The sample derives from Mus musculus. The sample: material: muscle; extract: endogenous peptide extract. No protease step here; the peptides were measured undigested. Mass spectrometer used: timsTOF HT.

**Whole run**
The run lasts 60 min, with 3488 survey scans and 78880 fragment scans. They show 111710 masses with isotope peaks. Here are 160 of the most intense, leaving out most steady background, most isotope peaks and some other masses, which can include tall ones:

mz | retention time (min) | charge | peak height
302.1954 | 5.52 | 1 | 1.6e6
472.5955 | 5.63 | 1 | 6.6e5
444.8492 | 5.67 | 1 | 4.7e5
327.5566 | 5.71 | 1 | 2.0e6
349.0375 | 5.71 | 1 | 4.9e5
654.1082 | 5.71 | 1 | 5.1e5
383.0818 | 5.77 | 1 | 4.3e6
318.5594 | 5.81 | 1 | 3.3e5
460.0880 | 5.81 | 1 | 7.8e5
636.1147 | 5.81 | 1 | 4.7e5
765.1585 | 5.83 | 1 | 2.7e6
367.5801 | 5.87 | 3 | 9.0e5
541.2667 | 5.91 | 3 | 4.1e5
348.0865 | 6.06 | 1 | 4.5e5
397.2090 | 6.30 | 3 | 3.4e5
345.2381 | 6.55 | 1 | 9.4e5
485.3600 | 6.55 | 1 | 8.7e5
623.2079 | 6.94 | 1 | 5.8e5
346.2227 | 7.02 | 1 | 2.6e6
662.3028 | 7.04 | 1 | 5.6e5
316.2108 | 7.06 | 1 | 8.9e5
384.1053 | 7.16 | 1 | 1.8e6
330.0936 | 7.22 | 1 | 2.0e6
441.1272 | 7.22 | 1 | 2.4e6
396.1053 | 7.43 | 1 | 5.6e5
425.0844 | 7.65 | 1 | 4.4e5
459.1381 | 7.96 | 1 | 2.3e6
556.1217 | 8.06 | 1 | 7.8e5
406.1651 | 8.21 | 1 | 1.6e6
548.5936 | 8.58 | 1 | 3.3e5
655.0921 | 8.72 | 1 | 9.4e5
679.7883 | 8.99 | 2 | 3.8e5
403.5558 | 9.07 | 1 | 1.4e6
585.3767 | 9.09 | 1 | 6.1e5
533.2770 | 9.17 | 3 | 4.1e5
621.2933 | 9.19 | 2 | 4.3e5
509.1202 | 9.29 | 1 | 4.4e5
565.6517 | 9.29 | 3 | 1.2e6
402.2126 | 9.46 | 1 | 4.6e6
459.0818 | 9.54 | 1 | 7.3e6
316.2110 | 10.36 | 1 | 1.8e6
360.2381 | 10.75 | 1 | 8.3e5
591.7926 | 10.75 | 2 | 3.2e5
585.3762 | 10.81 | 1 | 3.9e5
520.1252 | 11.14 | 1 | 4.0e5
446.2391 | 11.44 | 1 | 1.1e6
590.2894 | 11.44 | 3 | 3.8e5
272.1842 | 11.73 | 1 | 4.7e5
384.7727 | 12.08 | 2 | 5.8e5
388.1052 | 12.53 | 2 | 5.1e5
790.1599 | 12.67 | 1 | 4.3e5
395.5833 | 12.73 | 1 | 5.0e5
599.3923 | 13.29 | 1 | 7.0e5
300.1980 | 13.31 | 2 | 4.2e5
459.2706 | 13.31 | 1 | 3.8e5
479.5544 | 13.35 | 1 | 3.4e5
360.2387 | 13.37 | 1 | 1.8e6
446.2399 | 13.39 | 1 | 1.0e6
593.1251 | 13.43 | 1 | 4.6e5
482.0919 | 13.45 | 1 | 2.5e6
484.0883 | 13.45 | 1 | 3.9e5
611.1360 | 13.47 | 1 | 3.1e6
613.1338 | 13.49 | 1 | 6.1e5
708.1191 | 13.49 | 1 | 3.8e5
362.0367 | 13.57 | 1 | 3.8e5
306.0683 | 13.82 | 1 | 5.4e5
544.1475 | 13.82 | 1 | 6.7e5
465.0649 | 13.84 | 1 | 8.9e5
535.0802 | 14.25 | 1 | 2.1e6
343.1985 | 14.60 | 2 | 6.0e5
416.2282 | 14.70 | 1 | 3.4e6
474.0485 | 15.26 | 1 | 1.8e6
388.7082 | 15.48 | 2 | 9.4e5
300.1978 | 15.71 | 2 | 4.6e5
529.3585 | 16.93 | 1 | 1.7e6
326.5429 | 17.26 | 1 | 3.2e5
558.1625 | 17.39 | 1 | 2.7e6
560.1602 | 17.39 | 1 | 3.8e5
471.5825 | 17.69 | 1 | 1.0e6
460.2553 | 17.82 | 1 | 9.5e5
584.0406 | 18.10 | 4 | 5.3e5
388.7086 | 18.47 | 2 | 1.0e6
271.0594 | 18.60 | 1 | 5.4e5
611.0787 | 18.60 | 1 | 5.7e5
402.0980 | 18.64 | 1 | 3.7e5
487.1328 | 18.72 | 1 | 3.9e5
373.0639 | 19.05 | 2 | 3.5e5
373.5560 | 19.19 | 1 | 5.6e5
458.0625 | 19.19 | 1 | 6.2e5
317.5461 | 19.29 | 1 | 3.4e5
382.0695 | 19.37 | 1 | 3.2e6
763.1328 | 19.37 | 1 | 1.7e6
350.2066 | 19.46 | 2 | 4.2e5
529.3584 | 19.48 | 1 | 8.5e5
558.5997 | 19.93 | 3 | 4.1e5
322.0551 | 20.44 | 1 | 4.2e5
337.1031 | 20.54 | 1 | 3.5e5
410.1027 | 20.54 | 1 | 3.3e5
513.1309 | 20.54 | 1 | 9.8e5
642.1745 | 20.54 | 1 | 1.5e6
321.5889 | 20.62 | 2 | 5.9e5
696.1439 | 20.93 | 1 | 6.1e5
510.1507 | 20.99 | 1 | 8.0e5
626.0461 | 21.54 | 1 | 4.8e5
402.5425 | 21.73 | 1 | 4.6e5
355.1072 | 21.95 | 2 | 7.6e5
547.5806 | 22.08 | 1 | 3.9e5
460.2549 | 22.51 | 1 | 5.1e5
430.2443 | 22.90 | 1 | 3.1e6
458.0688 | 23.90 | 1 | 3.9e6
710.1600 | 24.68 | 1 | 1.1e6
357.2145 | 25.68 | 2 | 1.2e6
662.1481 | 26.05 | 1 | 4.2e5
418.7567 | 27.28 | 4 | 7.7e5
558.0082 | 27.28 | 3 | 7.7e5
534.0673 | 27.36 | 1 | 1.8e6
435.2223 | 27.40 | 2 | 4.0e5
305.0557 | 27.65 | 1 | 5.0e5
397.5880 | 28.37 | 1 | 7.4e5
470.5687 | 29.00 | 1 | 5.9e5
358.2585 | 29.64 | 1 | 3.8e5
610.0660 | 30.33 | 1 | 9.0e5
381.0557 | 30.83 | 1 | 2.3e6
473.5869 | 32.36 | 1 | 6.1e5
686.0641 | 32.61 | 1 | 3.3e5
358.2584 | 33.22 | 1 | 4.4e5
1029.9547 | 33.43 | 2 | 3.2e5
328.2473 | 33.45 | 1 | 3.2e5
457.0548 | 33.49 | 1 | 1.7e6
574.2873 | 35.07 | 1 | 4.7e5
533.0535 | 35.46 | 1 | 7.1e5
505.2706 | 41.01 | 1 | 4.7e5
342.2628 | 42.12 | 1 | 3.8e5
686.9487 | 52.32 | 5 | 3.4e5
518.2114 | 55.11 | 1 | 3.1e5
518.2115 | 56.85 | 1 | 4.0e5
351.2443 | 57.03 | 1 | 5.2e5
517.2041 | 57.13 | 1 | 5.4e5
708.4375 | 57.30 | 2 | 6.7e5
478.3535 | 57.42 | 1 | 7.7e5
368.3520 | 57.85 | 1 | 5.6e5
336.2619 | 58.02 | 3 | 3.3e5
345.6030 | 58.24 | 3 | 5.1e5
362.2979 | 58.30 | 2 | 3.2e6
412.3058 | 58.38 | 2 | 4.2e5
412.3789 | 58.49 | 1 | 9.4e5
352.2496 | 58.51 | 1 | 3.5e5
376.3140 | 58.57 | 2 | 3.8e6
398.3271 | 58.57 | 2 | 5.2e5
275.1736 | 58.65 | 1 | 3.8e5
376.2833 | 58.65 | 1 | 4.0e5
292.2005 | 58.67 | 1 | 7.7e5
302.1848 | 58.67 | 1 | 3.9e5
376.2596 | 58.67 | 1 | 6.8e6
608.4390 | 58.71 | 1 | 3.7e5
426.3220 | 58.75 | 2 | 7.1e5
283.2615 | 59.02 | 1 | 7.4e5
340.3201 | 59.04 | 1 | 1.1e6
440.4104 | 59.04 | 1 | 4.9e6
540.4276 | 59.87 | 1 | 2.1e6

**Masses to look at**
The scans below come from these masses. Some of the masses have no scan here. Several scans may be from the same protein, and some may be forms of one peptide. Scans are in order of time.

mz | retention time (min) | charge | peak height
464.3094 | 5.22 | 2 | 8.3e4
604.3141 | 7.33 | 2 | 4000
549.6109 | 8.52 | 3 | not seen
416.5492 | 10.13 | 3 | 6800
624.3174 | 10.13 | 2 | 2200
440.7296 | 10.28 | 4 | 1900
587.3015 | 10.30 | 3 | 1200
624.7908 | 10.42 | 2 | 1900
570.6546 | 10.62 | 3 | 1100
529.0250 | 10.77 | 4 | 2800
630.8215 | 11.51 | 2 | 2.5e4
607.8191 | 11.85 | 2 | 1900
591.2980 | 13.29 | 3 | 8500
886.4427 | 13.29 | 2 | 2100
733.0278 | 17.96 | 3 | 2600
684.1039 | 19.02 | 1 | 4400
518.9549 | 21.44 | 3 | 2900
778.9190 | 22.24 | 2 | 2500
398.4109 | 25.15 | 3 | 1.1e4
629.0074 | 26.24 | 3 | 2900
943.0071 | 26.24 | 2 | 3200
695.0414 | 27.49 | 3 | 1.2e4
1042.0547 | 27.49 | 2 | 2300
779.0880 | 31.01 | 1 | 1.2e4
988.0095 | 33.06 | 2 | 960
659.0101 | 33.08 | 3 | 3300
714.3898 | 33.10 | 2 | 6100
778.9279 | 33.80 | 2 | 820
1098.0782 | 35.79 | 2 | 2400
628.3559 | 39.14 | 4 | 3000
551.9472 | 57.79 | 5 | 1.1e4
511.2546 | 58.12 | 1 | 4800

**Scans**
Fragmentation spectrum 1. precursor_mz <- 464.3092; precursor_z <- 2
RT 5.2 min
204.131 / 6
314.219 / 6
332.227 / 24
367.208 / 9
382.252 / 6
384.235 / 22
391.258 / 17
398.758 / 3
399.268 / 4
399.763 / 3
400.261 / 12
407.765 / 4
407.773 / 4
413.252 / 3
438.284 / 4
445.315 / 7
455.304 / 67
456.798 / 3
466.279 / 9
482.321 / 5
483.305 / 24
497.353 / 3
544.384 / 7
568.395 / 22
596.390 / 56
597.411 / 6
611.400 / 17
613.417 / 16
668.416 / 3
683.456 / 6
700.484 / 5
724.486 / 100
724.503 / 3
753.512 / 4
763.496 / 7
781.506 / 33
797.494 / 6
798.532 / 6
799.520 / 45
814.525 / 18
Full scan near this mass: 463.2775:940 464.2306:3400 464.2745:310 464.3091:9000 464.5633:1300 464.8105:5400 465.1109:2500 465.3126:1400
Hits:
1. INRVIKGK (near certain, 99%)
Source protein: Mast cell protease-like protein (Mcptl, Q00356)
Assignments: 204.13 y2; 314.22 y3-18; 332.23 y3; 367.21 b3-17; 382.25 b7-18^2+; 384.24 b3; 391.26 b7^2+; 407.77 y7^2+; 445.32 y4; 455.30 precursor-18^2+; 466.28 b4-17; 483.31 b4; 544.38 y5; 568.40 a5; 596.39 b5; 683.46 y6-17; 700.48 y6; 724.49 b6; 753.51 a7; 763.50 b7-18; 781.51 b7; 797.49 y7-17; 814.53 y7

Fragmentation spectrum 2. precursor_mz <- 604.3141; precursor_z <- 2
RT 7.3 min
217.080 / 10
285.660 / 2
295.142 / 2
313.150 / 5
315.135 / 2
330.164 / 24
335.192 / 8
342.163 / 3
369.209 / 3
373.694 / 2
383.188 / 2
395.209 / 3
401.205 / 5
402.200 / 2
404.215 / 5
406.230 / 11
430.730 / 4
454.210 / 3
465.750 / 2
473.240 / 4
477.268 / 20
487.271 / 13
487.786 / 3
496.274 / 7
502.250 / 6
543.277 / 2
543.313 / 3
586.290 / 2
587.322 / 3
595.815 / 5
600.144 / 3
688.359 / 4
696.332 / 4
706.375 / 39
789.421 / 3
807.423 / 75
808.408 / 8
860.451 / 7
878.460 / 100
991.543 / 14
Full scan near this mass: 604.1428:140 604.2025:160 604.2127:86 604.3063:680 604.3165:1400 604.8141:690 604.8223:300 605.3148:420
Hits:
1. SEIATTQAASTK (near certain, 99%)
Source protein: Plectin (Plec, Q9QXS1)
Assignments: 217.08 b2; 330.16 b3; 335.19 y3; 383.19 b4-18; 395.21 y8-18^2+; 401.21 b4; 402.20 internal ATTQ; 404.22 y8^2+; 406.23 y4; 430.73 y9-18^2+; 477.27 y5; 487.27 y10-18^2+; 496.27 y10^2+; 502.25 b5; 587.32 y6-18; 688.36 y7-18; 706.38 y7; 789.42 y8-18; 807.42 y8; 860.45 y9-18; 878.46 y9; 991.54 y10

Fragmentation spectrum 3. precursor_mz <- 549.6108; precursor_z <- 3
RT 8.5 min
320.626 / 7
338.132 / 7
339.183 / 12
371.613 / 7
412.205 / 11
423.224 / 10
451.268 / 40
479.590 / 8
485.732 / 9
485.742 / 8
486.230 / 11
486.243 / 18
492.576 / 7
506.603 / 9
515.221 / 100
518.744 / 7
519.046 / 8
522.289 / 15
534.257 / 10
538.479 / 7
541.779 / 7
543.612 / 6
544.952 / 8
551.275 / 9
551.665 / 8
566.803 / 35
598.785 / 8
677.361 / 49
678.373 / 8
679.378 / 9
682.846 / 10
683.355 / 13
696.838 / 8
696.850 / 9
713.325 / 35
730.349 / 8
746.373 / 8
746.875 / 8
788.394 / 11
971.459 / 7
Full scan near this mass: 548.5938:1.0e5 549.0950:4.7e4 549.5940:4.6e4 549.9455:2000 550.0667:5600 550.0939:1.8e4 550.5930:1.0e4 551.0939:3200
Hits:
1. ERGGDPTKEPEPVVH (near certain, 99%)
Source protein: NADH dehydrogenase [ubiquinone] 1 beta subcomplex subunit 8, mitochondrial (Ndufb8, Q9D6J5)
Assignments: 339.18 y6^2+; 412.21 b8-18^2+; 423.22 internal PEPV; 451.27 y4; 485.73 b9^2+; 515.22 b5; 522.29 internal PEPVV; 534.26 b10^2+; 543.61 precursor-18^3+; 566.80 y10^2+; 598.79 b11^2+; 677.36 y6; 696.84 b13^2+; 713.33 b7; 746.37 b14^2+; 746.88 b14^2+ M+1; 788.39 y7-18

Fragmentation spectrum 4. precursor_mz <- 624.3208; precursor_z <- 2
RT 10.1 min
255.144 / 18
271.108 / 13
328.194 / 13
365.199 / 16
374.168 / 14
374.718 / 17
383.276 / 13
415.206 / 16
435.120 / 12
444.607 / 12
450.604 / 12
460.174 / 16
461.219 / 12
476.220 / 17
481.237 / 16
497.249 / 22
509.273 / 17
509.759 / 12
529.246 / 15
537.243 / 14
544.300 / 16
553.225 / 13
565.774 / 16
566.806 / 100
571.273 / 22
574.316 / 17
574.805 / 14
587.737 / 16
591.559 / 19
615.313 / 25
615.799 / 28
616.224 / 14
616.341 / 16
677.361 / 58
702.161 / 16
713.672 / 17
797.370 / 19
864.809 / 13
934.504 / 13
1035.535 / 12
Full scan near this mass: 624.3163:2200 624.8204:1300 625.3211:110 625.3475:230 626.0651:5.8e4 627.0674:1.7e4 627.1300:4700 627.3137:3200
Against scan 3, this peptide measures about 399.18 Da lighter. Recurring here: that scan's y6 and y10^2+. Moved by the same mass, divided by the ion's charge: scan 3's b13^2+ to 497.25 (b9^2+ here).
Hits:
1. DPTKEPEPVVH (near certain, 99%)
Source protein: NADH dehydrogenase [ubiquinone] 1 beta subcomplex subunit 8, mitochondrial (Ndufb8, Q9D6J5)
Assignments: 255.14 y2; 497.25 b9^2+; 509.27 y9-18^2+; 509.76 y9-17^2+; 566.81 y10^2+; 571.27 b5; 615.31 precursor-18^2+; 615.80 precursor-17^2+; 677.36 y6; 797.37 b7; 934.50 y8; 1035.54 y9

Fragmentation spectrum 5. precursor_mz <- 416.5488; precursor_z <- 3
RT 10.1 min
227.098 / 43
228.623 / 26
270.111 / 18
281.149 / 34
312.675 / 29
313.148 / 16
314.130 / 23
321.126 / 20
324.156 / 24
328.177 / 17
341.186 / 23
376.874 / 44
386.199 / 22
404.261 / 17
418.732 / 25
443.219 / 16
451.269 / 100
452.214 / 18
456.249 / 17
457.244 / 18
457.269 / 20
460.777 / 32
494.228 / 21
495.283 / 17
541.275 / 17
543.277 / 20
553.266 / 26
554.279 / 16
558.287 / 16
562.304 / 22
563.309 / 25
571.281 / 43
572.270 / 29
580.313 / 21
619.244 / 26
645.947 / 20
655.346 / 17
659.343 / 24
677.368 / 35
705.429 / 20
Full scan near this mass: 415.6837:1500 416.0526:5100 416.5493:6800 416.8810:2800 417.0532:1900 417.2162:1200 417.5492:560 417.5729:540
Hits:
1. DPTKEPEPVVH (very likely, 90%)
Source protein: NADH dehydrogenase [ubiquinone] 1 beta subcomplex subunit 8, mitochondrial (Ndufb8, Q9D6J5)
Assignments: 324.16 internal PEP; 451.27 y4; 456.25 internal PTKE; 553.27 b5-18; 558.29 y10-17^2+; 562.30 y5-18; 571.28 b5; 580.31 y5; 677.37 y6

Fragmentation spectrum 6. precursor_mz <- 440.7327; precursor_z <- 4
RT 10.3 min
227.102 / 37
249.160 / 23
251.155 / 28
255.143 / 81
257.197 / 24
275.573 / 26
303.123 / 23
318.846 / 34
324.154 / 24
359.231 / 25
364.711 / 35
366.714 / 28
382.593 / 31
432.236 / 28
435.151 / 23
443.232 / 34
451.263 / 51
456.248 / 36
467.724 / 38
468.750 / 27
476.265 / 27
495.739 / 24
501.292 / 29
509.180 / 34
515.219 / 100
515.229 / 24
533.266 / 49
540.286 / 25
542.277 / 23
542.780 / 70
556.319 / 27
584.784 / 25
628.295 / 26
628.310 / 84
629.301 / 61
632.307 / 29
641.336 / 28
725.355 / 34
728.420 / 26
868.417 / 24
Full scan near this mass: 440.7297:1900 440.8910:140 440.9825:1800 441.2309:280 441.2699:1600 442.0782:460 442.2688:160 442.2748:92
Against scan 3, the neutral mass is about 113.09 Da heavier. The peaks in common include that scan's y4. Moved by the same mass, divided by the ion's charge: scan 3's b5 to 628.31 (b6 here), b9^2+ to 542.28 (b10^2+ here).
Hits:
1. LERGGDPTKEPEPVVH (very likely, 90%)
Source protein: NADH dehydrogenase [ubiquinone] 1 beta subcomplex subunit 8, mitochondrial (Ndufb8, Q9D6J5)
Assignments: 255.14 y2; 324.15 internal PEP; 451.26 y4; 456.25 b4; 468.75 b9-18^2+; 533.27 b10-18^2+; 542.28 b10^2+; 628.31 b6; 725.36 b7

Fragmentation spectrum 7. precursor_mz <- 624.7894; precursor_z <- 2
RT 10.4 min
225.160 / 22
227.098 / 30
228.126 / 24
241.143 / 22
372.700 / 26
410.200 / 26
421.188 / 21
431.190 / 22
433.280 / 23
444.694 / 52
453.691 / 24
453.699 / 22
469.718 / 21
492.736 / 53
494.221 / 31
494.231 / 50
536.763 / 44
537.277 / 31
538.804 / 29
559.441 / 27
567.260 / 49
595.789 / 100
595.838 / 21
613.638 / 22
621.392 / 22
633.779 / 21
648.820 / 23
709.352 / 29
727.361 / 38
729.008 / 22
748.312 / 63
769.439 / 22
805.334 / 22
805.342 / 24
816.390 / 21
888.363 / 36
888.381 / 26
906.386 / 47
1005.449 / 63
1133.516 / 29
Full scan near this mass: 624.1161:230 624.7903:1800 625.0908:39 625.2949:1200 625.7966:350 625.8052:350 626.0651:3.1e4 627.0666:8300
Hits:
1. YDKDPEGTVQP (near certain, 99%)
Source protein: Cysteine-rich protein 2 (Crip2, Q9DCT8)
Assignments: 227.10 y2-17; 444.69 b8-18^2+; 453.70 b8^2+; 494.22 b9-18^2+; 567.26 b10^2+; 709.35 y7-18; 727.36 y7; 748.31 b6; 805.33 b7; 888.38 b8-18; 906.39 b8; 1005.45 b9; 1133.52 b10

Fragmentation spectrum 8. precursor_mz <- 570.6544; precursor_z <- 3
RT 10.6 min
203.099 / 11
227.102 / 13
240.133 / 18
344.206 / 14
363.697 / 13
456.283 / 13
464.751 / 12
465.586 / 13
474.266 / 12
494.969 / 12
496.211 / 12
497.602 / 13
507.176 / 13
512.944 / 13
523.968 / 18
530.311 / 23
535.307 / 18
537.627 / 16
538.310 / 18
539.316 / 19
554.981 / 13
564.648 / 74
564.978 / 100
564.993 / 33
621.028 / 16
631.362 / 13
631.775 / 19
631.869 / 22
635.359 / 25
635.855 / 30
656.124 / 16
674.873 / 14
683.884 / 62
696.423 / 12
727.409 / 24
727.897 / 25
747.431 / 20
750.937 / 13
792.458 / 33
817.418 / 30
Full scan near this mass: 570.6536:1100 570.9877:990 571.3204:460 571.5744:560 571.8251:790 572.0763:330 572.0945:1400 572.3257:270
Hits:
1. QKSPPPAEKVEVKVSS (very likely, 90%)
Source protein: BAG family molecular chaperone regulator 3 (Bag3, Q9JLV1)
Assignments: 538.31 y10^2+; 564.98 precursor-17^3+; 635.36 b6; 683.88 y13^2+; 727.41 y14^2+; 747.43 y7; 750.94 b14-17^2+

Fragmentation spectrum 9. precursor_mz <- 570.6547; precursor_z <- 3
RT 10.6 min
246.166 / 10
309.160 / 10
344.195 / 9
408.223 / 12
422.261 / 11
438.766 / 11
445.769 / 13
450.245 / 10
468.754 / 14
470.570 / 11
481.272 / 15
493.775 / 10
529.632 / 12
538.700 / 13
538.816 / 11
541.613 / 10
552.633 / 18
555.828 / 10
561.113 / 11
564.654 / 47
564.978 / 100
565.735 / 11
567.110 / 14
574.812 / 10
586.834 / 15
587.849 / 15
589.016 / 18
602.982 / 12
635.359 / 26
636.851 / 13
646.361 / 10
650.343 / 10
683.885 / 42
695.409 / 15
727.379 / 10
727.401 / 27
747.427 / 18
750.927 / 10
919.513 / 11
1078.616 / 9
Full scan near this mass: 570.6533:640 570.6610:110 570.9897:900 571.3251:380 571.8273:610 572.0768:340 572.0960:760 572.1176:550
Same precursor as scan 8 and at about the same time. The peaks in common include scan 8's b6, y7, y13^2+ and y14^2+.
Hits:
1. QKSPPPAEKVEVKVSS (very likely, 90%)
Source protein: BAG family molecular chaperone regulator 3 (Bag3, Q9JLV1)
Assignments: 344.20 b3; 564.65 precursor-18^3+; 564.98 precursor-17^3+; 586.83 y11^2+; 635.36 b6; 636.85 b12-18^2+; 683.89 y13^2+; 727.40 y14^2+; 747.43 y7; 750.93 b14-17^2+

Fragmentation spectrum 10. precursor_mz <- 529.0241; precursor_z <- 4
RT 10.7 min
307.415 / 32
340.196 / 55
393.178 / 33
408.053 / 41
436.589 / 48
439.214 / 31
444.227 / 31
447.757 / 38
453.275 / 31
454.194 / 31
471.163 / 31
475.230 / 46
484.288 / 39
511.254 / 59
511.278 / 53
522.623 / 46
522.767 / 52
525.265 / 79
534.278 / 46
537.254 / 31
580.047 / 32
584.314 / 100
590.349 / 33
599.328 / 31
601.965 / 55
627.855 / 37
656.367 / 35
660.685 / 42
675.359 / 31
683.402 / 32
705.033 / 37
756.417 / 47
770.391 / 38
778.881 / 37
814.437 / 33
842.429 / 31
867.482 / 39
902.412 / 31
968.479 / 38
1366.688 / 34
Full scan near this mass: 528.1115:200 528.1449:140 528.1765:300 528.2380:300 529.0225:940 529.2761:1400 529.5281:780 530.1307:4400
Hits:
1. DISIQSLGPCRESVAPGVSPT (toss-up, 45%)
Source protein: Agrin (Agrn, A2ASQ1), if the peptide is right
Assignments: 770.39 b15-17^2+; 778.88 b15^2+; 814.44 b8

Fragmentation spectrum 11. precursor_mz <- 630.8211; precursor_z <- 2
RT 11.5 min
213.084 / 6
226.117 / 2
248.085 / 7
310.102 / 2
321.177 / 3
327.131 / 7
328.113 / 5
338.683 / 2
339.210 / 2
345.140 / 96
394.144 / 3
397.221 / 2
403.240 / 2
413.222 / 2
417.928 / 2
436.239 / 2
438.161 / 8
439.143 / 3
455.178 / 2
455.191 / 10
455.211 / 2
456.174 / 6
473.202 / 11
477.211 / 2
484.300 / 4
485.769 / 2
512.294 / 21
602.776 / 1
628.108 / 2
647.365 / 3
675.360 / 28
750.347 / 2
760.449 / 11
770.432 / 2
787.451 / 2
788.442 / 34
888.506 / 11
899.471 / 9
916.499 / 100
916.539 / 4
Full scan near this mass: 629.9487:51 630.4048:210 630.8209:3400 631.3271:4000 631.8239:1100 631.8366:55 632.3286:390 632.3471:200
Hits:
1. QRQVYIQPDN (near certain, 99%)
Source protein: F-actin-capping protein subunit beta (Capzb, P47757)
Assignments: 226.12 internal QP; 248.09 y2; 327.13 y3-18; 328.11 y3-17; 345.14 y3; 413.22 b3; 455.19 y4-18; 456.17 y4-17; 473.20 y4; 484.30 a4; 512.29 b4; 647.37 a5; 675.36 b5; 760.45 a6; 770.43 b6-18; 788.44 b6; 888.51 a7; 899.47 b7-17; 916.50 b7

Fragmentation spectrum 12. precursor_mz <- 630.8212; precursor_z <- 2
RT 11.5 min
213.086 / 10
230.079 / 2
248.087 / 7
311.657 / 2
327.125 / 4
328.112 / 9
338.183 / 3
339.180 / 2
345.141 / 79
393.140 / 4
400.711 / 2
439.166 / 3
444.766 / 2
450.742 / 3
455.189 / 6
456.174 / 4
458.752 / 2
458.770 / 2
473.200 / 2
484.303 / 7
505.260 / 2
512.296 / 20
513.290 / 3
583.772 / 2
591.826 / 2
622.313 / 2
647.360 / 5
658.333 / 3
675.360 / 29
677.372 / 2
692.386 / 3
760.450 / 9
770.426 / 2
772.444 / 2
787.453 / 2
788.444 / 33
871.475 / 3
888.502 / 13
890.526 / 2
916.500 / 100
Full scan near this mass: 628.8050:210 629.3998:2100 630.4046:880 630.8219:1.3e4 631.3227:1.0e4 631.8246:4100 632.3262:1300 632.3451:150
Same precursor as scan 11 and at about the same time. Shared peaks include that scan's b4, b5, b6, b7, y2, y3 and y4.
Hits:
1. QRQVYIQPDN (near certain, 99%)
Source protein: F-actin-capping protein subunit beta (Capzb, P47757)
Assignments: 213.09 internal PD; 230.08 y2-18; 248.09 y2; 328.11 y3-17; 338.18 b5^2+; 345.14 y3; 455.19 y4-18; 456.17 y4-17; 458.75 b7^2+; 473.20 y4; 484.30 a4; 512.30 b4; 622.31 precursor-17^2+; 647.36 a5; 658.33 b5-17; 675.36 b5; 760.45 a6; 770.43 b6-18; 788.44 b6; 888.50 a7; 916.50 b7

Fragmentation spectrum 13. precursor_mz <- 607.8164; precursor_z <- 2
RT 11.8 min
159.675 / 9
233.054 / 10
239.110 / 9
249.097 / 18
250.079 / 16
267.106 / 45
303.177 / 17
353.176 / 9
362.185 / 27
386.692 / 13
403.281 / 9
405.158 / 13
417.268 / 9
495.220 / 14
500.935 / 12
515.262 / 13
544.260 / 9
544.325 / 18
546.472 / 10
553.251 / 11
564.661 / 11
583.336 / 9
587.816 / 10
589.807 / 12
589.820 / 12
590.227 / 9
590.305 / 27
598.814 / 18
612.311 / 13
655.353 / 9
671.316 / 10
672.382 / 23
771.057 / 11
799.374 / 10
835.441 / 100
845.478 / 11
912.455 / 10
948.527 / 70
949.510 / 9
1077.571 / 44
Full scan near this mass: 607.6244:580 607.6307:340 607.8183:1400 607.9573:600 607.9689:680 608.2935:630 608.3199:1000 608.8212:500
Hits:
1. HELYQQLQR (near certain, 99%)
Source protein: Plectin (Plec, Q9QXS1)
Assignments: 239.11 a2; 249.10 b2-18; 267.11 b2; 303.18 y2; 362.19 b3-18; 544.33 y4; 598.81 precursor-18^2+; 655.35 y5-17; 671.32 b5; 672.38 y5; 799.37 b6; 835.44 y6; 912.46 b7; 948.53 y7; 1077.57 y8

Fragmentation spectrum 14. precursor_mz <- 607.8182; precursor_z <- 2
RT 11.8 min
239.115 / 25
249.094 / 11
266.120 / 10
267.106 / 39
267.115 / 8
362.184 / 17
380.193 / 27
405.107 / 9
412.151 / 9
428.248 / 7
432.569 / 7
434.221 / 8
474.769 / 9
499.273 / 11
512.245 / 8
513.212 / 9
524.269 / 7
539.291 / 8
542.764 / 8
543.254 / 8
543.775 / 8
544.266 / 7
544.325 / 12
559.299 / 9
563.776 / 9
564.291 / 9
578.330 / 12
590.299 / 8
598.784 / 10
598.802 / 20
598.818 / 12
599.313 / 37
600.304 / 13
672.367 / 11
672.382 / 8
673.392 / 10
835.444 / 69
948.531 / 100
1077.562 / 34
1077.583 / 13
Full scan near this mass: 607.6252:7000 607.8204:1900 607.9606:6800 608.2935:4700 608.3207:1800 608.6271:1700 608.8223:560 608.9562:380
Same precursor as scan 13 and at about the same time. Recurring here: scan 13's b2, y4, y5, y6, y7 and y8.
Hits:
1. HELYQQLQR (near certain, 99%)
Source protein: Plectin (Plec, Q9QXS1)
Assignments: 239.12 a2; 267.11 b2; 362.18 b3-18; 380.19 b3; 474.77 y7^2+; 512.25 b8-17^2+; 539.29 y8^2+; 543.25 b4; 544.33 y4; 598.82 precursor-18^2+; 599.31 precursor-17^2+; 672.38 y5; 835.44 y6; 948.53 y7; 1077.56 y8

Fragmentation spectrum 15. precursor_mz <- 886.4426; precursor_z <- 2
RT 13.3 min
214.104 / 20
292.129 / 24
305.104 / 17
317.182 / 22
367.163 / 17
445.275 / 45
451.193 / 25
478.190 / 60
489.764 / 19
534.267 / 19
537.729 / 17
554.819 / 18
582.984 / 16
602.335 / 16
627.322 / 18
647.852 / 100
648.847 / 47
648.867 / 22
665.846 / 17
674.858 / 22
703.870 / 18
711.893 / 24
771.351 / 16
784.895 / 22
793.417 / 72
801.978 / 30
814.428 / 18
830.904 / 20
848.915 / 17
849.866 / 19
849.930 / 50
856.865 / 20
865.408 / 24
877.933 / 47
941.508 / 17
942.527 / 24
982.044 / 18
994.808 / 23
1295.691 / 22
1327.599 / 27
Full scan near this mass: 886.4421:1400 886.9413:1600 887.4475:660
Hits:
1. GEYQPQQPVYHKIQG (near certain, 99%)
Source protein: BAG family molecular chaperone regulator 3 (Bag3, Q9JLV1)
Assignments: 317.18 y3; 445.28 y4; 478.19 b4; 647.85 y11^2+; 784.90 b13^2+; 793.42 y13^2+; 848.92 b14^2+; 877.93 precursor-17^2+; 941.51 y8; 1327.60 b11

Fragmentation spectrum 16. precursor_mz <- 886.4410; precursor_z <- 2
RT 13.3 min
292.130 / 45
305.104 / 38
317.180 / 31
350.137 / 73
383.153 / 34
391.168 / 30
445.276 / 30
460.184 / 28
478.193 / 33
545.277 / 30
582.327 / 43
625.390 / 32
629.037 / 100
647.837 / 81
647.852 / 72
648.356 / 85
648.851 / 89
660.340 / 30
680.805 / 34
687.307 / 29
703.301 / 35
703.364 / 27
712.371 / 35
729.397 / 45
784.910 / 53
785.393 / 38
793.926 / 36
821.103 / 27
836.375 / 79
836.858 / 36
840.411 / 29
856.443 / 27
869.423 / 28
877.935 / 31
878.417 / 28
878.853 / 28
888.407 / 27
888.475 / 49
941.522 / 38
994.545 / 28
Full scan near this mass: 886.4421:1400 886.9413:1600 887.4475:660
Same precursor as scan 15 and at about the same time. The peaks in common include that scan's b4, b13^2+, y3, y4, y8 and y11^2+.
Hits:
1. GEYQPQQPVYHKIQG (near certain, 99%)
Source protein: BAG family molecular chaperone regulator 3 (Bag3, Q9JLV1)
Assignments: 317.18 y3; 350.14 b3; 445.28 y4; 460.18 b4-18; 478.19 b4; 582.33 y5; 647.85 y11^2+; 648.36 y11^2+ M+1; 703.30 b6; 703.36 y12-17^2+; 784.91 b13^2+; 840.41 b14-17^2+; 877.94 precursor-17^2+; 941.52 y8

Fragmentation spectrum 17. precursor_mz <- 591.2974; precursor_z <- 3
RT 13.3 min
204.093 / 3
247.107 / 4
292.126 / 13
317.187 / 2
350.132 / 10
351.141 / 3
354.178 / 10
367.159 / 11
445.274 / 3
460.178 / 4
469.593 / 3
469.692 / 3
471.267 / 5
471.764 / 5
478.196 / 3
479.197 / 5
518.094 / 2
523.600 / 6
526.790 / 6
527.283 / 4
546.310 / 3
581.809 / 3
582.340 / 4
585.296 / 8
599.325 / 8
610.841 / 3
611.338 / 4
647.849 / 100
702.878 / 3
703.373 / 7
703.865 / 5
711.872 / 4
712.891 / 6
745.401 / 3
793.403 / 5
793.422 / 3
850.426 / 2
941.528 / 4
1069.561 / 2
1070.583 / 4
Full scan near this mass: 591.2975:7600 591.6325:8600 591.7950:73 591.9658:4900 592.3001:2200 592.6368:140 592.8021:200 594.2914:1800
Same neutral mass as scan 15, at another charge and at about the same time. Recurring here: that scan's b4, y3, y4, y8, y11^2+ and y13^2+.
Hits:
1. GEYQPQQPVYHKIQG (near certain, 99%)
Source protein: BAG family molecular chaperone regulator 3 (Bag3, Q9JLV1)
Assignments: 317.19 y3; 350.13 b3; 354.18 internal QPQ; 445.27 y4; 460.18 b4-18; 471.27 y8^2+; 471.76 y8^2+ M+1; 478.20 b4; 526.79 y9-17^2+; 582.34 y5; 585.30 precursor-18^3+; 599.33 y10^2+; 647.85 y11^2+; 703.37 y12-17^2+; 711.87 y12^2+; 745.40 y6; 793.40 y13^2+; 941.53 y8; 1069.56 y9

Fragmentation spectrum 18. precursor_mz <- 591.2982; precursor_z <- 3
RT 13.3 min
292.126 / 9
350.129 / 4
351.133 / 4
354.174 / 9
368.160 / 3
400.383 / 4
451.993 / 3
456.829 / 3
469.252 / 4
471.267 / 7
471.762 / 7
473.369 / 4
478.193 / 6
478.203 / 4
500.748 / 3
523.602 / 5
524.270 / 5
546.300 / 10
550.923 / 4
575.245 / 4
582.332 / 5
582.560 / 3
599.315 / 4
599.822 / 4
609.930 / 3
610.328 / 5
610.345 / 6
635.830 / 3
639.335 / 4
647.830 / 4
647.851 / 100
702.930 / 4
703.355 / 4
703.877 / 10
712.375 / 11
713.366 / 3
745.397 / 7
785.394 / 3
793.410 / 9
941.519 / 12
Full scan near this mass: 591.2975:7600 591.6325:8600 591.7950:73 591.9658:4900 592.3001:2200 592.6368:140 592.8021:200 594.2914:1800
Same neutral mass as scan 15, at another charge and at about the same time. Shared peaks include scan 15's b4, y8, y11^2+ and y13^2+.
Hits:
1. GEYQPQQPVYHKIQG (near certain, 99%)
Source protein: BAG family molecular chaperone regulator 3 (Bag3, Q9JLV1)
Assignments: 292.13 internal YQ; 350.13 b3; 354.17 internal QPQ; 471.27 y8^2+; 478.19 b4; 575.25 b5; 582.33 y5; 599.32 y10^2+; 639.34 y11-17^2+; 647.85 y11^2+; 703.36 y12-17^2+; 713.37 internal PQQPVY; 745.40 y6; 793.41 y13^2+; 941.52 y8

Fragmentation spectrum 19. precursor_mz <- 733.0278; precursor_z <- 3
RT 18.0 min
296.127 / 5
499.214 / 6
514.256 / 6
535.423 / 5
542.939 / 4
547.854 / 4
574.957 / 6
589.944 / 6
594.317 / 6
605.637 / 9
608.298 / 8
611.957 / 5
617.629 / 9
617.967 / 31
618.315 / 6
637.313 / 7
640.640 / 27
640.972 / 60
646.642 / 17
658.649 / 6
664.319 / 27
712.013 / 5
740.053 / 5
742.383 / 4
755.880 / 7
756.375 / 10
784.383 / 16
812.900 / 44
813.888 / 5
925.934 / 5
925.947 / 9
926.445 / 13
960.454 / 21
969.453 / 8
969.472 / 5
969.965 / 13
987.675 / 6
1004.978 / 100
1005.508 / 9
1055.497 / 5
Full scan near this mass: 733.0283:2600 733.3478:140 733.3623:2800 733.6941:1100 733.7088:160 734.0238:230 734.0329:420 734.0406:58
Hits:
1. SGYGRRYASGPSASLGGPESAVA (very likely, 90%)
Source protein: Plectin (Plec, Q9QXS1)
Assignments: 755.88 b15^2+; 756.38 b15^2+ M+1; 784.38 b16^2+; 812.90 b17^2+; 925.95 b19^2+; 926.45 b19^2+ M+1; 960.45 b20-18^2+; 969.45 b20^2+; 1004.98 b21^2+; 1055.50 b10

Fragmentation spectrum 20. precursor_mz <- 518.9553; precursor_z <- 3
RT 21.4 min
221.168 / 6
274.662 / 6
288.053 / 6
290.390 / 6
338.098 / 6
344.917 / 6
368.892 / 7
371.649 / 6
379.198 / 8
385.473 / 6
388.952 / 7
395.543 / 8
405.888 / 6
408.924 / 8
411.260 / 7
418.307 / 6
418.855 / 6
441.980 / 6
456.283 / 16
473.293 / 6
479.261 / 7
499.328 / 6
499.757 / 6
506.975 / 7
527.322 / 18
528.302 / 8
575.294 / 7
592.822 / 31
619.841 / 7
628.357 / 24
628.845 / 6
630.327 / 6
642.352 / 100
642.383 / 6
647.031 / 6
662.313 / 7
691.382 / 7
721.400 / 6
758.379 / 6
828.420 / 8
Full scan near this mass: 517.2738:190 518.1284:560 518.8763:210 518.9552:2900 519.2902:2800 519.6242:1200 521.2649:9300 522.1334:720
Hits:
1. RETLEQAKVEVPVG (very likely, 90%)
Source protein: Plectin (Plec, Q9QXS1)
Assignments: 379.20 b6^2+; 456.28 internal KVEV; 528.30 b9^2+; 592.82 b10^2+; 642.35 b11^2+; 691.38 y13-17^2+; 828.42 b7

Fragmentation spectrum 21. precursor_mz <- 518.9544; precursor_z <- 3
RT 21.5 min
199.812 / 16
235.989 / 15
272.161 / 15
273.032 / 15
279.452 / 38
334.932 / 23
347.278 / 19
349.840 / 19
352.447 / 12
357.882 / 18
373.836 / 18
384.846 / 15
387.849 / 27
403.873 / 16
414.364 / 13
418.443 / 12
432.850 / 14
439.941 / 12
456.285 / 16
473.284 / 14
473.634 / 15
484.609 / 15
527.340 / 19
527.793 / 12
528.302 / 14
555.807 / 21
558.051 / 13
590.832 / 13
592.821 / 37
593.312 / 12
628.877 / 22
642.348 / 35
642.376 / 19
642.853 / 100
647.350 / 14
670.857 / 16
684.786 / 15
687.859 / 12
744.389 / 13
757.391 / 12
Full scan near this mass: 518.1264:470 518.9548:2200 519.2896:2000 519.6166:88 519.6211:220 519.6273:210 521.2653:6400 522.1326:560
Same precursor as scan 20 and at about the same time. The peaks in common include scan 20's b9^2+, b10^2+ and b11^2+.
Hits:
1. RETLEQAKVEVPVG (very likely, 90%)
Source protein: Plectin (Plec, Q9QXS1)
Assignments: 272.16 y3; 528.30 b9^2+; 592.82 b10^2+; 642.35 b11^2+; 757.39 b6

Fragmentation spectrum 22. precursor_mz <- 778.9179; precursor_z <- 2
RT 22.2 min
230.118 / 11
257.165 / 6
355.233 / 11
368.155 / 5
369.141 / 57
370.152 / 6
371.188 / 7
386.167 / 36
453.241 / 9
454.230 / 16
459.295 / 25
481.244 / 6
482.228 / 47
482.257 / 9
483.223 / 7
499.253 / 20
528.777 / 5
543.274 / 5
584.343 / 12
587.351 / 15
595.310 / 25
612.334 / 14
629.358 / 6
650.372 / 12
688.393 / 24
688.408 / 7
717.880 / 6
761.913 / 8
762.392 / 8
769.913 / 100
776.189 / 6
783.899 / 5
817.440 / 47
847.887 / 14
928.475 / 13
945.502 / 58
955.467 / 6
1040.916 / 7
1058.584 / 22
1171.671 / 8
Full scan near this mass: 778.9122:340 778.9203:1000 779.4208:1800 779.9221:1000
Hits:
1. QEQILQETQALQK (near certain, 99%)
Source protein: Plectin (Plec, Q9QXS1)
Assignments: 355.23 internal QIL; 368.16 b3-18; 369.14 b3-17; 386.17 b3; 459.30 y4; 481.24 b4-18; 482.23 b4-17; 499.25 b4; 584.34 a5; 587.35 y5; 595.31 b5-17; 612.33 b5; 650.37 y11^2+; 688.39 y6; 769.91 precursor-18^2+; 817.44 y7; 928.48 y8-17; 945.50 y8; 1058.58 y9; 1171.67 y10

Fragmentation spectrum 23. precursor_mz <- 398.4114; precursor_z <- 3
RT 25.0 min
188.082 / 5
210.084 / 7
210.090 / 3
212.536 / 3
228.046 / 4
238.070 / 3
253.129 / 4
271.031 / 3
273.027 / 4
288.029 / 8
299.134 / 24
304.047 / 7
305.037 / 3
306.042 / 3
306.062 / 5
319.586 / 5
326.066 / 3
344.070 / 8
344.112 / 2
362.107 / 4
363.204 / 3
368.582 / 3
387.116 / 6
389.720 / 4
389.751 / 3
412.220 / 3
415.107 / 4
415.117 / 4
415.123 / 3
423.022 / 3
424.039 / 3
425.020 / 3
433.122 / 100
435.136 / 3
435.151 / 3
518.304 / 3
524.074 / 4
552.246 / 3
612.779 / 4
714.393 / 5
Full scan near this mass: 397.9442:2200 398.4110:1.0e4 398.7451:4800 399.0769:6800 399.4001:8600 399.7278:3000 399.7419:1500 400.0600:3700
Hits: no peptide assigned

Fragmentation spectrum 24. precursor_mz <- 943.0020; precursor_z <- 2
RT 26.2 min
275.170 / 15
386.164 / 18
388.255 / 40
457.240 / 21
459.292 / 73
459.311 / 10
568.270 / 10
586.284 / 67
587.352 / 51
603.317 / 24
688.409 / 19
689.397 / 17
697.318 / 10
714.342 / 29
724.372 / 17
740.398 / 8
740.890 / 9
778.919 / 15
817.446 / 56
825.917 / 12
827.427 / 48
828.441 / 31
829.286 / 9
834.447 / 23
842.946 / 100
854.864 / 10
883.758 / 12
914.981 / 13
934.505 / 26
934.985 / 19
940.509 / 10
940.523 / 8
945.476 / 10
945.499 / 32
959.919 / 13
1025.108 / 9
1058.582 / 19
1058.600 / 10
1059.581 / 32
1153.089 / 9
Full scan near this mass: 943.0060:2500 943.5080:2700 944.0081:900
Relative to scan 22, the neutral mass is about 328.17 Da heavier. The peaks in common include scan 22's y4, y5, y7, y8 and y9. Shifted by that mass: scan 22's b3 to 714.34 (b6 here), b4 to 827.43 (b7 here), b5 to 940.51 (b8 here).
Hits:
1. TVQQEQILQETQALQK (near certain, 99%)
Source protein: Plectin (Plec, Q9QXS1)
Assignments: 275.17 y2; 386.16 internal QQE; 388.26 y3; 457.24 b4; 459.29 y4; 568.27 b5-18; 586.28 b5; 587.35 y5; 697.32 b6-17; 714.34 b6; 778.92 y13^2+; 817.45 y7; 827.43 b7; 842.95 y14^2+; 940.51 b8; 945.50 y8; 1058.58 y9

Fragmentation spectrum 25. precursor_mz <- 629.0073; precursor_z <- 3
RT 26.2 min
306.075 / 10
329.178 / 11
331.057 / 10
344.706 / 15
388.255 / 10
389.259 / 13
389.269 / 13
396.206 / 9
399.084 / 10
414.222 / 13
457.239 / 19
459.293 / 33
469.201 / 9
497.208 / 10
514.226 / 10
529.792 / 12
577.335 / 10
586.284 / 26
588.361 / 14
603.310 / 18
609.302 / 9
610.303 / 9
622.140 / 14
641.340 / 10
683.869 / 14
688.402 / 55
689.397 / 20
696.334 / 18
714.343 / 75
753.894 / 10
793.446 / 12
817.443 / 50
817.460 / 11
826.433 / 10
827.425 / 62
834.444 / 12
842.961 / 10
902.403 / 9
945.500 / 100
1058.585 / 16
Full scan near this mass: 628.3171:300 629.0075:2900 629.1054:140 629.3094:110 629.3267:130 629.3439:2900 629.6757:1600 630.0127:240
The same neutral mass as scan 24, at another charge and at about the same time. Shared peaks include scan 24's b6, b7, y3, y4, y7, y8, y9 and y14^2+.
Hits:
1. TVQQEQILQETQALQK (near certain, 99%)
Source protein: Plectin (Plec, Q9QXS1)
Assignments: 329.18 b3; 344.71 y6^2+; 388.26 y3; 457.24 b4; 459.29 y4; 514.23 internal QQEQ; 529.79 y9^2+; 577.34 y10-18^2+; 586.28 b5; 688.40 y6; 696.33 b6-18; 714.34 b6; 817.44 y7; 827.43 b7; 834.44 y14-17^2+; 842.96 y14^2+; 945.50 y8; 1058.59 y9

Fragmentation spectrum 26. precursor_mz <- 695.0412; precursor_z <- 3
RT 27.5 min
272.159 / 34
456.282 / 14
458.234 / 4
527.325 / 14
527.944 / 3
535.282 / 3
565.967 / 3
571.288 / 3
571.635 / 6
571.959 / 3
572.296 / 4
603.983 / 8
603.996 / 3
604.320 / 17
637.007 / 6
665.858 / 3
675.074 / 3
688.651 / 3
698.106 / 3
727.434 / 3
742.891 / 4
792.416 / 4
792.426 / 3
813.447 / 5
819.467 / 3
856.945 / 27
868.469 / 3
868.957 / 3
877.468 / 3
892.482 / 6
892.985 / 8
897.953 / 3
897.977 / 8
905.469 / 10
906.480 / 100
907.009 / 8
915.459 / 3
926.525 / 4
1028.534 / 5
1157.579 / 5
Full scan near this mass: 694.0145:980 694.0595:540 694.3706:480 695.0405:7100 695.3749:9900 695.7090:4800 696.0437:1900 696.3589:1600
Compared with scan 20, the neutral mass is about 528.26 Da heavier. Shifted by that mass, divided by the ion's charge: that scan's b9^2+ to 792.43 (b14^2+ here), b10^2+ to 856.95 (b15^2+ here), b11^2+ to 906.48 (b16^2+ here).
Hits:
1. SELQARETLEQAKVEVPVG (near certain, 99%)
Source protein: Plectin (Plec, Q9QXS1)
Assignments: 272.16 y3; 456.28 internal KVEV; 458.23 b8^2+; 727.43 y7; 742.89 b13^2+; 792.43 b14^2+; 813.45 y15^2+; 856.95 b15^2+; 868.47 y16-18^2+; 868.96 y16-17^2+; 877.47 y16^2+; 897.98 b16-17^2+; 906.48 b16^2+; 915.46 b8; 926.53 y9; 1028.53 b9; 1157.58 b10

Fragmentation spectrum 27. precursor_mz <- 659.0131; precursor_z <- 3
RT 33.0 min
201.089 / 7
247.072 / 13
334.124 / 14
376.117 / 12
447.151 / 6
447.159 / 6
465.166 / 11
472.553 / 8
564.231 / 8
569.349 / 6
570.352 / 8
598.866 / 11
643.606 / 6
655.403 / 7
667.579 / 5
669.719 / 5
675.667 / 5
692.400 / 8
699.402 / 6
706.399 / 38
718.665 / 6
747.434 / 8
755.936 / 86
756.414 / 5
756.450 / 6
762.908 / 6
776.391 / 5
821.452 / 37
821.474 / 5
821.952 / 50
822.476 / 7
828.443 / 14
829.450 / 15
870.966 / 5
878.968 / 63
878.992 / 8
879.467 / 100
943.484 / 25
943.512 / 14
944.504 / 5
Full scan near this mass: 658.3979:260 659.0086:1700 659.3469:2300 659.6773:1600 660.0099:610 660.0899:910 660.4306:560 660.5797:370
Hits:
1. KQITVEELVRSQVMDEA (near certain, 99%)
Source protein: Plectin (Plec, Q9QXS1)
Assignments: 201.09 y2-18; 334.12 y3; 376.12 internal MDE; 447.15 y4-18; 465.17 y4; 564.23 y5; 570.35 b5; 699.40 b6; 706.40 b12^2+; 755.94 b13^2+; 821.45 b14^2+; 821.95 b14^2+ M+1; 828.44 b7; 878.97 b15^2+; 879.47 b15^2+ M+1; 943.48 b16^2+

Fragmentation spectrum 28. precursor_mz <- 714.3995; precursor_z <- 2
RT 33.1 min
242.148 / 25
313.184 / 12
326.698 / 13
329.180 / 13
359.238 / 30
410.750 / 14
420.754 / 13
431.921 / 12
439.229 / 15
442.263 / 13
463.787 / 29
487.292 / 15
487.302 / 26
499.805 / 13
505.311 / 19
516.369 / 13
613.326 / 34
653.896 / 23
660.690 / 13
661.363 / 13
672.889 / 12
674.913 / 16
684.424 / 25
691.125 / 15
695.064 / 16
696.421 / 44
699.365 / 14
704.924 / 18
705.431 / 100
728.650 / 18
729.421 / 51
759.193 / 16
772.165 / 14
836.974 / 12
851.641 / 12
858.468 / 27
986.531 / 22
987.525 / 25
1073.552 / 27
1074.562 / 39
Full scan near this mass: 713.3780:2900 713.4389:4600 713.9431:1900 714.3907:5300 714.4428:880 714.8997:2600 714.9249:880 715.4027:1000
Hits:
1. AGILSQEELQRLA (near certain, 99%)
Source protein: Plectin (Plec, Q9QXS1)
Assignments: 242.15 b3; 329.18 internal LSQ; 359.24 y3; 442.26 b5; 487.30 y4; 613.33 b11^2+; 661.36 b12-17^2+; 699.37 b7; 729.42 y6; 858.47 y7; 986.53 y8; 1073.55 y9

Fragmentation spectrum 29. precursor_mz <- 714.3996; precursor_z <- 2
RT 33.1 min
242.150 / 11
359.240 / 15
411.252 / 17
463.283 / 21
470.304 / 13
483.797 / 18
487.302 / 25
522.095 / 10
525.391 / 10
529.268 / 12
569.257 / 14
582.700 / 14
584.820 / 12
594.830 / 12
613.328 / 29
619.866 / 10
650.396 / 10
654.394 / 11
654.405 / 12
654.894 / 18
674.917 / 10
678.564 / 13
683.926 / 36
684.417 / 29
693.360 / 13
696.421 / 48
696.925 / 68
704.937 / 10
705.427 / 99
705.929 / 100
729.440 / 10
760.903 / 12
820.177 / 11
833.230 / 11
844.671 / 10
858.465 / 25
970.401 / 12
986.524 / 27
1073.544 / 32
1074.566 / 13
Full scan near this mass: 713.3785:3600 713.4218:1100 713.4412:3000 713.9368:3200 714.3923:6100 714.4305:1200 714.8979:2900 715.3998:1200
Same precursor as scan 28 and at about the same time. Shared peaks include scan 28's b3, b11^2+, y3, y4, y7, y8 and y9.
Hits:
1. AGILSQEELQRLA (near certain, 99%)
Source protein: Plectin (Plec, Q9QXS1)
Assignments: 242.15 b3; 359.24 y3; 487.30 y4; 584.82 y10-18^2+; 613.33 b11^2+; 858.47 y7; 986.52 y8; 1073.54 y9

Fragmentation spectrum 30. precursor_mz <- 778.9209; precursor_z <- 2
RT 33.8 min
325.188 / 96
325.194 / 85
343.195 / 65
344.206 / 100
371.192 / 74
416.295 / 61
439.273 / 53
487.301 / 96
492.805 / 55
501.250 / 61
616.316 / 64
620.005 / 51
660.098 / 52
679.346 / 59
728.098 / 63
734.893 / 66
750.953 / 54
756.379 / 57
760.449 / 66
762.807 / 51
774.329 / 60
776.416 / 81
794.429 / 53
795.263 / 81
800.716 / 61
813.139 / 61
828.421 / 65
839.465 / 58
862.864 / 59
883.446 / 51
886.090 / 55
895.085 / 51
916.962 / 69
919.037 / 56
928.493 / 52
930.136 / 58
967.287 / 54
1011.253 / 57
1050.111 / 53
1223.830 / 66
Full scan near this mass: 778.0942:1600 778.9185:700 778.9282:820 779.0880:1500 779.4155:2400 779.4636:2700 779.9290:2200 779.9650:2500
Relative to scan 28, this peptide measures about 129.04 Da heavier. The peaks in common include that scan's y4. Shifted by that mass: that scan's b3 to 371.19 (b4 here), b7 to 828.42 (b8 here).
Hits:
1. EAGILSQEELQRLA (toss-up, 55%)
2. QERRPAVRRPYE (long shot, 5%)
Source protein: Plectin (Plec, Q9QXS1), if the peptide is right
Assignments under the best match: 343.20 a4; 371.19 b4; 487.30 y4; 828.42 b8

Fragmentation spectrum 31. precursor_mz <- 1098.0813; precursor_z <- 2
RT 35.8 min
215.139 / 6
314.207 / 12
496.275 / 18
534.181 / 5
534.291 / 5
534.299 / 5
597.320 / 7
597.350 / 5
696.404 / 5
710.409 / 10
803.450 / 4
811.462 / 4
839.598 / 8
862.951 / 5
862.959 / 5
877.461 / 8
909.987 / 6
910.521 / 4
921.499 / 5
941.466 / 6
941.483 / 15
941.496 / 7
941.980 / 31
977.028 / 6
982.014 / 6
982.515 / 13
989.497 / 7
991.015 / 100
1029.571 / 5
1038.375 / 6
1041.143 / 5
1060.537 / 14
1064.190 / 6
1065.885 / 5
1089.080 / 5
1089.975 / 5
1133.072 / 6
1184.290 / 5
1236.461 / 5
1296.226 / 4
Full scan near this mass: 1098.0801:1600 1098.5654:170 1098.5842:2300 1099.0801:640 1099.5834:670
Hits:
1. IYEKPQTEAPQVTGPIEVPV (very likely, 90%)
Source protein: Cysteine-rich protein 2 (Crip2, Q9DCT8)
Assignments: 215.14 y2; 314.21 y3; 534.29 b4; 710.41 y7; 811.46 y8; 910.52 y9; 941.48 b17^2+; 941.98 b17^2+ M+1; 982.01 b18-18^2+; 982.52 b18-17^2+; 989.50 b8; 991.02 b18^2+; 1060.54 b9; 1089.08 precursor-18^2+

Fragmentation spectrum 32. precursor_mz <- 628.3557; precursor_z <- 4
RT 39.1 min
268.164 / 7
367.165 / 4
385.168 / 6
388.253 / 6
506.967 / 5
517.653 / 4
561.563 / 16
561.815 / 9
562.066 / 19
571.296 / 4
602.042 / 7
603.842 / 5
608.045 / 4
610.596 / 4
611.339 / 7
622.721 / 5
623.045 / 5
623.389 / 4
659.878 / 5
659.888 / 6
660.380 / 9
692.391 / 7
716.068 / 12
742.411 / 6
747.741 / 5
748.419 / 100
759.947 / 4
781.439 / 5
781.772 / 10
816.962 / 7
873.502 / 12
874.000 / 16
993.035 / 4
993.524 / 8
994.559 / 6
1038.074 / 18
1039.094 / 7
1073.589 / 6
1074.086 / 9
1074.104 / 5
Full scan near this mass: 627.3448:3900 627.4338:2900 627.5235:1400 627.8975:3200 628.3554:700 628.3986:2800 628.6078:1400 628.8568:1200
Hits:
1. APVPASELLDAKILSRAQFDQLK (very likely, 90%)
Source protein: Plectin (Plec, Q9QXS1)
Assignments: 268.16 b3; 385.17 internal PASE; 388.25 y3; 561.56 y20^4+; 561.82 y20^4+ M+1; 562.07 y20^4+ M+2; 610.60 y22^4+; 611.34 internal PASELL; 659.88 y11^2+; 692.39 y18^3+; 716.07 y19^3+; 748.42 y20^3+; 781.44 y21^3+; 781.77 y21^3+ M+1; 816.96 y14^2+; 873.50 y15^2+; 874.00 y15^2+ M+1; 993.52 b10; 994.56 y17^2+; 1038.07 y18^2+; 1073.59 y19^2+; 1074.09 y19^2+ M+1

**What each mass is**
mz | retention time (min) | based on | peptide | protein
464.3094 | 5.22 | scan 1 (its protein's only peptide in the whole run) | INRVIKGK | Mcptl (rests on one peptide)
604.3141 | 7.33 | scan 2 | SEIATTQAASTK | Plec
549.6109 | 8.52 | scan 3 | ERGGDPTKEPEPVVH | Ndufb8
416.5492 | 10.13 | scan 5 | DPTKEPEPVVH | Ndufb8
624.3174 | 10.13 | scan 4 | DPTKEPEPVVH | Ndufb8
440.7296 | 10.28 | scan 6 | LERGGDPTKEPEPVVH | Ndufb8
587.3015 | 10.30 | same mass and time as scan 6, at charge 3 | LERGGDPTKEPEPVVH | Ndufb8
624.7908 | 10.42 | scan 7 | YDKDPEGTVQP | Crip2
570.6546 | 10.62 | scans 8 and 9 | QKSPPPAEKVEVKVSS | Bag3
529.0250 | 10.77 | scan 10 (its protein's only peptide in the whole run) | DISIQSLGPCRESVAPGVSPT (only a guess) | Agrn, if the peptide is right (rests on one peptide)
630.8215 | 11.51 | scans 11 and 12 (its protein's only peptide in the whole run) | QRQVYIQPDN | Capzb (rests on one peptide)
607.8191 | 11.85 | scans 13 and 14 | HELYQQLQR | Plec
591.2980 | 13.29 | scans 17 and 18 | GEYQPQQPVYHKIQG | Bag3
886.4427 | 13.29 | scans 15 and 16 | GEYQPQQPVYHKIQG | Bag3
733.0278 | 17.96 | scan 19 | SGYGRRYASGPSASLGGPESAVA | Plec
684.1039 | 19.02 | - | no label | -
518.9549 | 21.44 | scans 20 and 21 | RETLEQAKVEVPVG | Plec
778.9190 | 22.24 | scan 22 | QEQILQETQALQK | Plec
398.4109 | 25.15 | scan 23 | no label | -
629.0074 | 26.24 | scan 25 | TVQQEQILQETQALQK | Plec
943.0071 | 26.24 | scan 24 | TVQQEQILQETQALQK | Plec
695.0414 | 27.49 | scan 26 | SELQARETLEQAKVEVPVG | Plec
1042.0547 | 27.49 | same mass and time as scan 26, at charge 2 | SELQARETLEQAKVEVPVG | Plec
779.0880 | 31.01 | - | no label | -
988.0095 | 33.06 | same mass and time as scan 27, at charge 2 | KQITVEELVRSQVMDEA | Plec
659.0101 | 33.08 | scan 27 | KQITVEELVRSQVMDEA | Plec
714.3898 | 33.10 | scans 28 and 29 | AGILSQEELQRLA | Plec
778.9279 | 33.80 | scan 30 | EAGILSQEELQRLA (uncertain) | Plec, if the peptide is right
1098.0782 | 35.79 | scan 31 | IYEKPQTEAPQVTGPIEVPV | Crip2
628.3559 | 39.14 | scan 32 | APVPASELLDAKILSRAQFDQLK | Plec
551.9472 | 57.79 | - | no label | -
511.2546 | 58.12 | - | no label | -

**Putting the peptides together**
- Scans 2, 13, 14, 19, 20, 21, 22, 24, 25, 26, 27, 28, 29 and 32: 10 peptides of Plectin (Plec, Q9QXS1). These scans cover residues 2623-2638, 2757-2768, 2805-2817, 3138-3146, 3370-3388, 3454-3476, 4034-4050 and 4669-4691 of its 4691 residues. Scan 30 may belong here too.
- Scans 3, 4, 5 and 6: 3 peptides of NADH dehydrogenase [ubiquinone] 1 beta subcomplex subunit 8, mitochondrial (Ndufb8, Q9D6J5). These scans cover residues 168-183 of its 186 residues.
- Scans 7 and 31: 2 peptides of Cysteine-rich protein 2 (Crip2, Q9DCT8). These scans cover residues 76-95 and 198-208 of its 208 residues.
- Scans 8, 9, 15, 16, 17 and 18: 2 peptides of BAG family molecular chaperone regulator 3 (Bag3, Q9JLV1). These scans cover residues 244-258 and 358-373 of its 577 residues.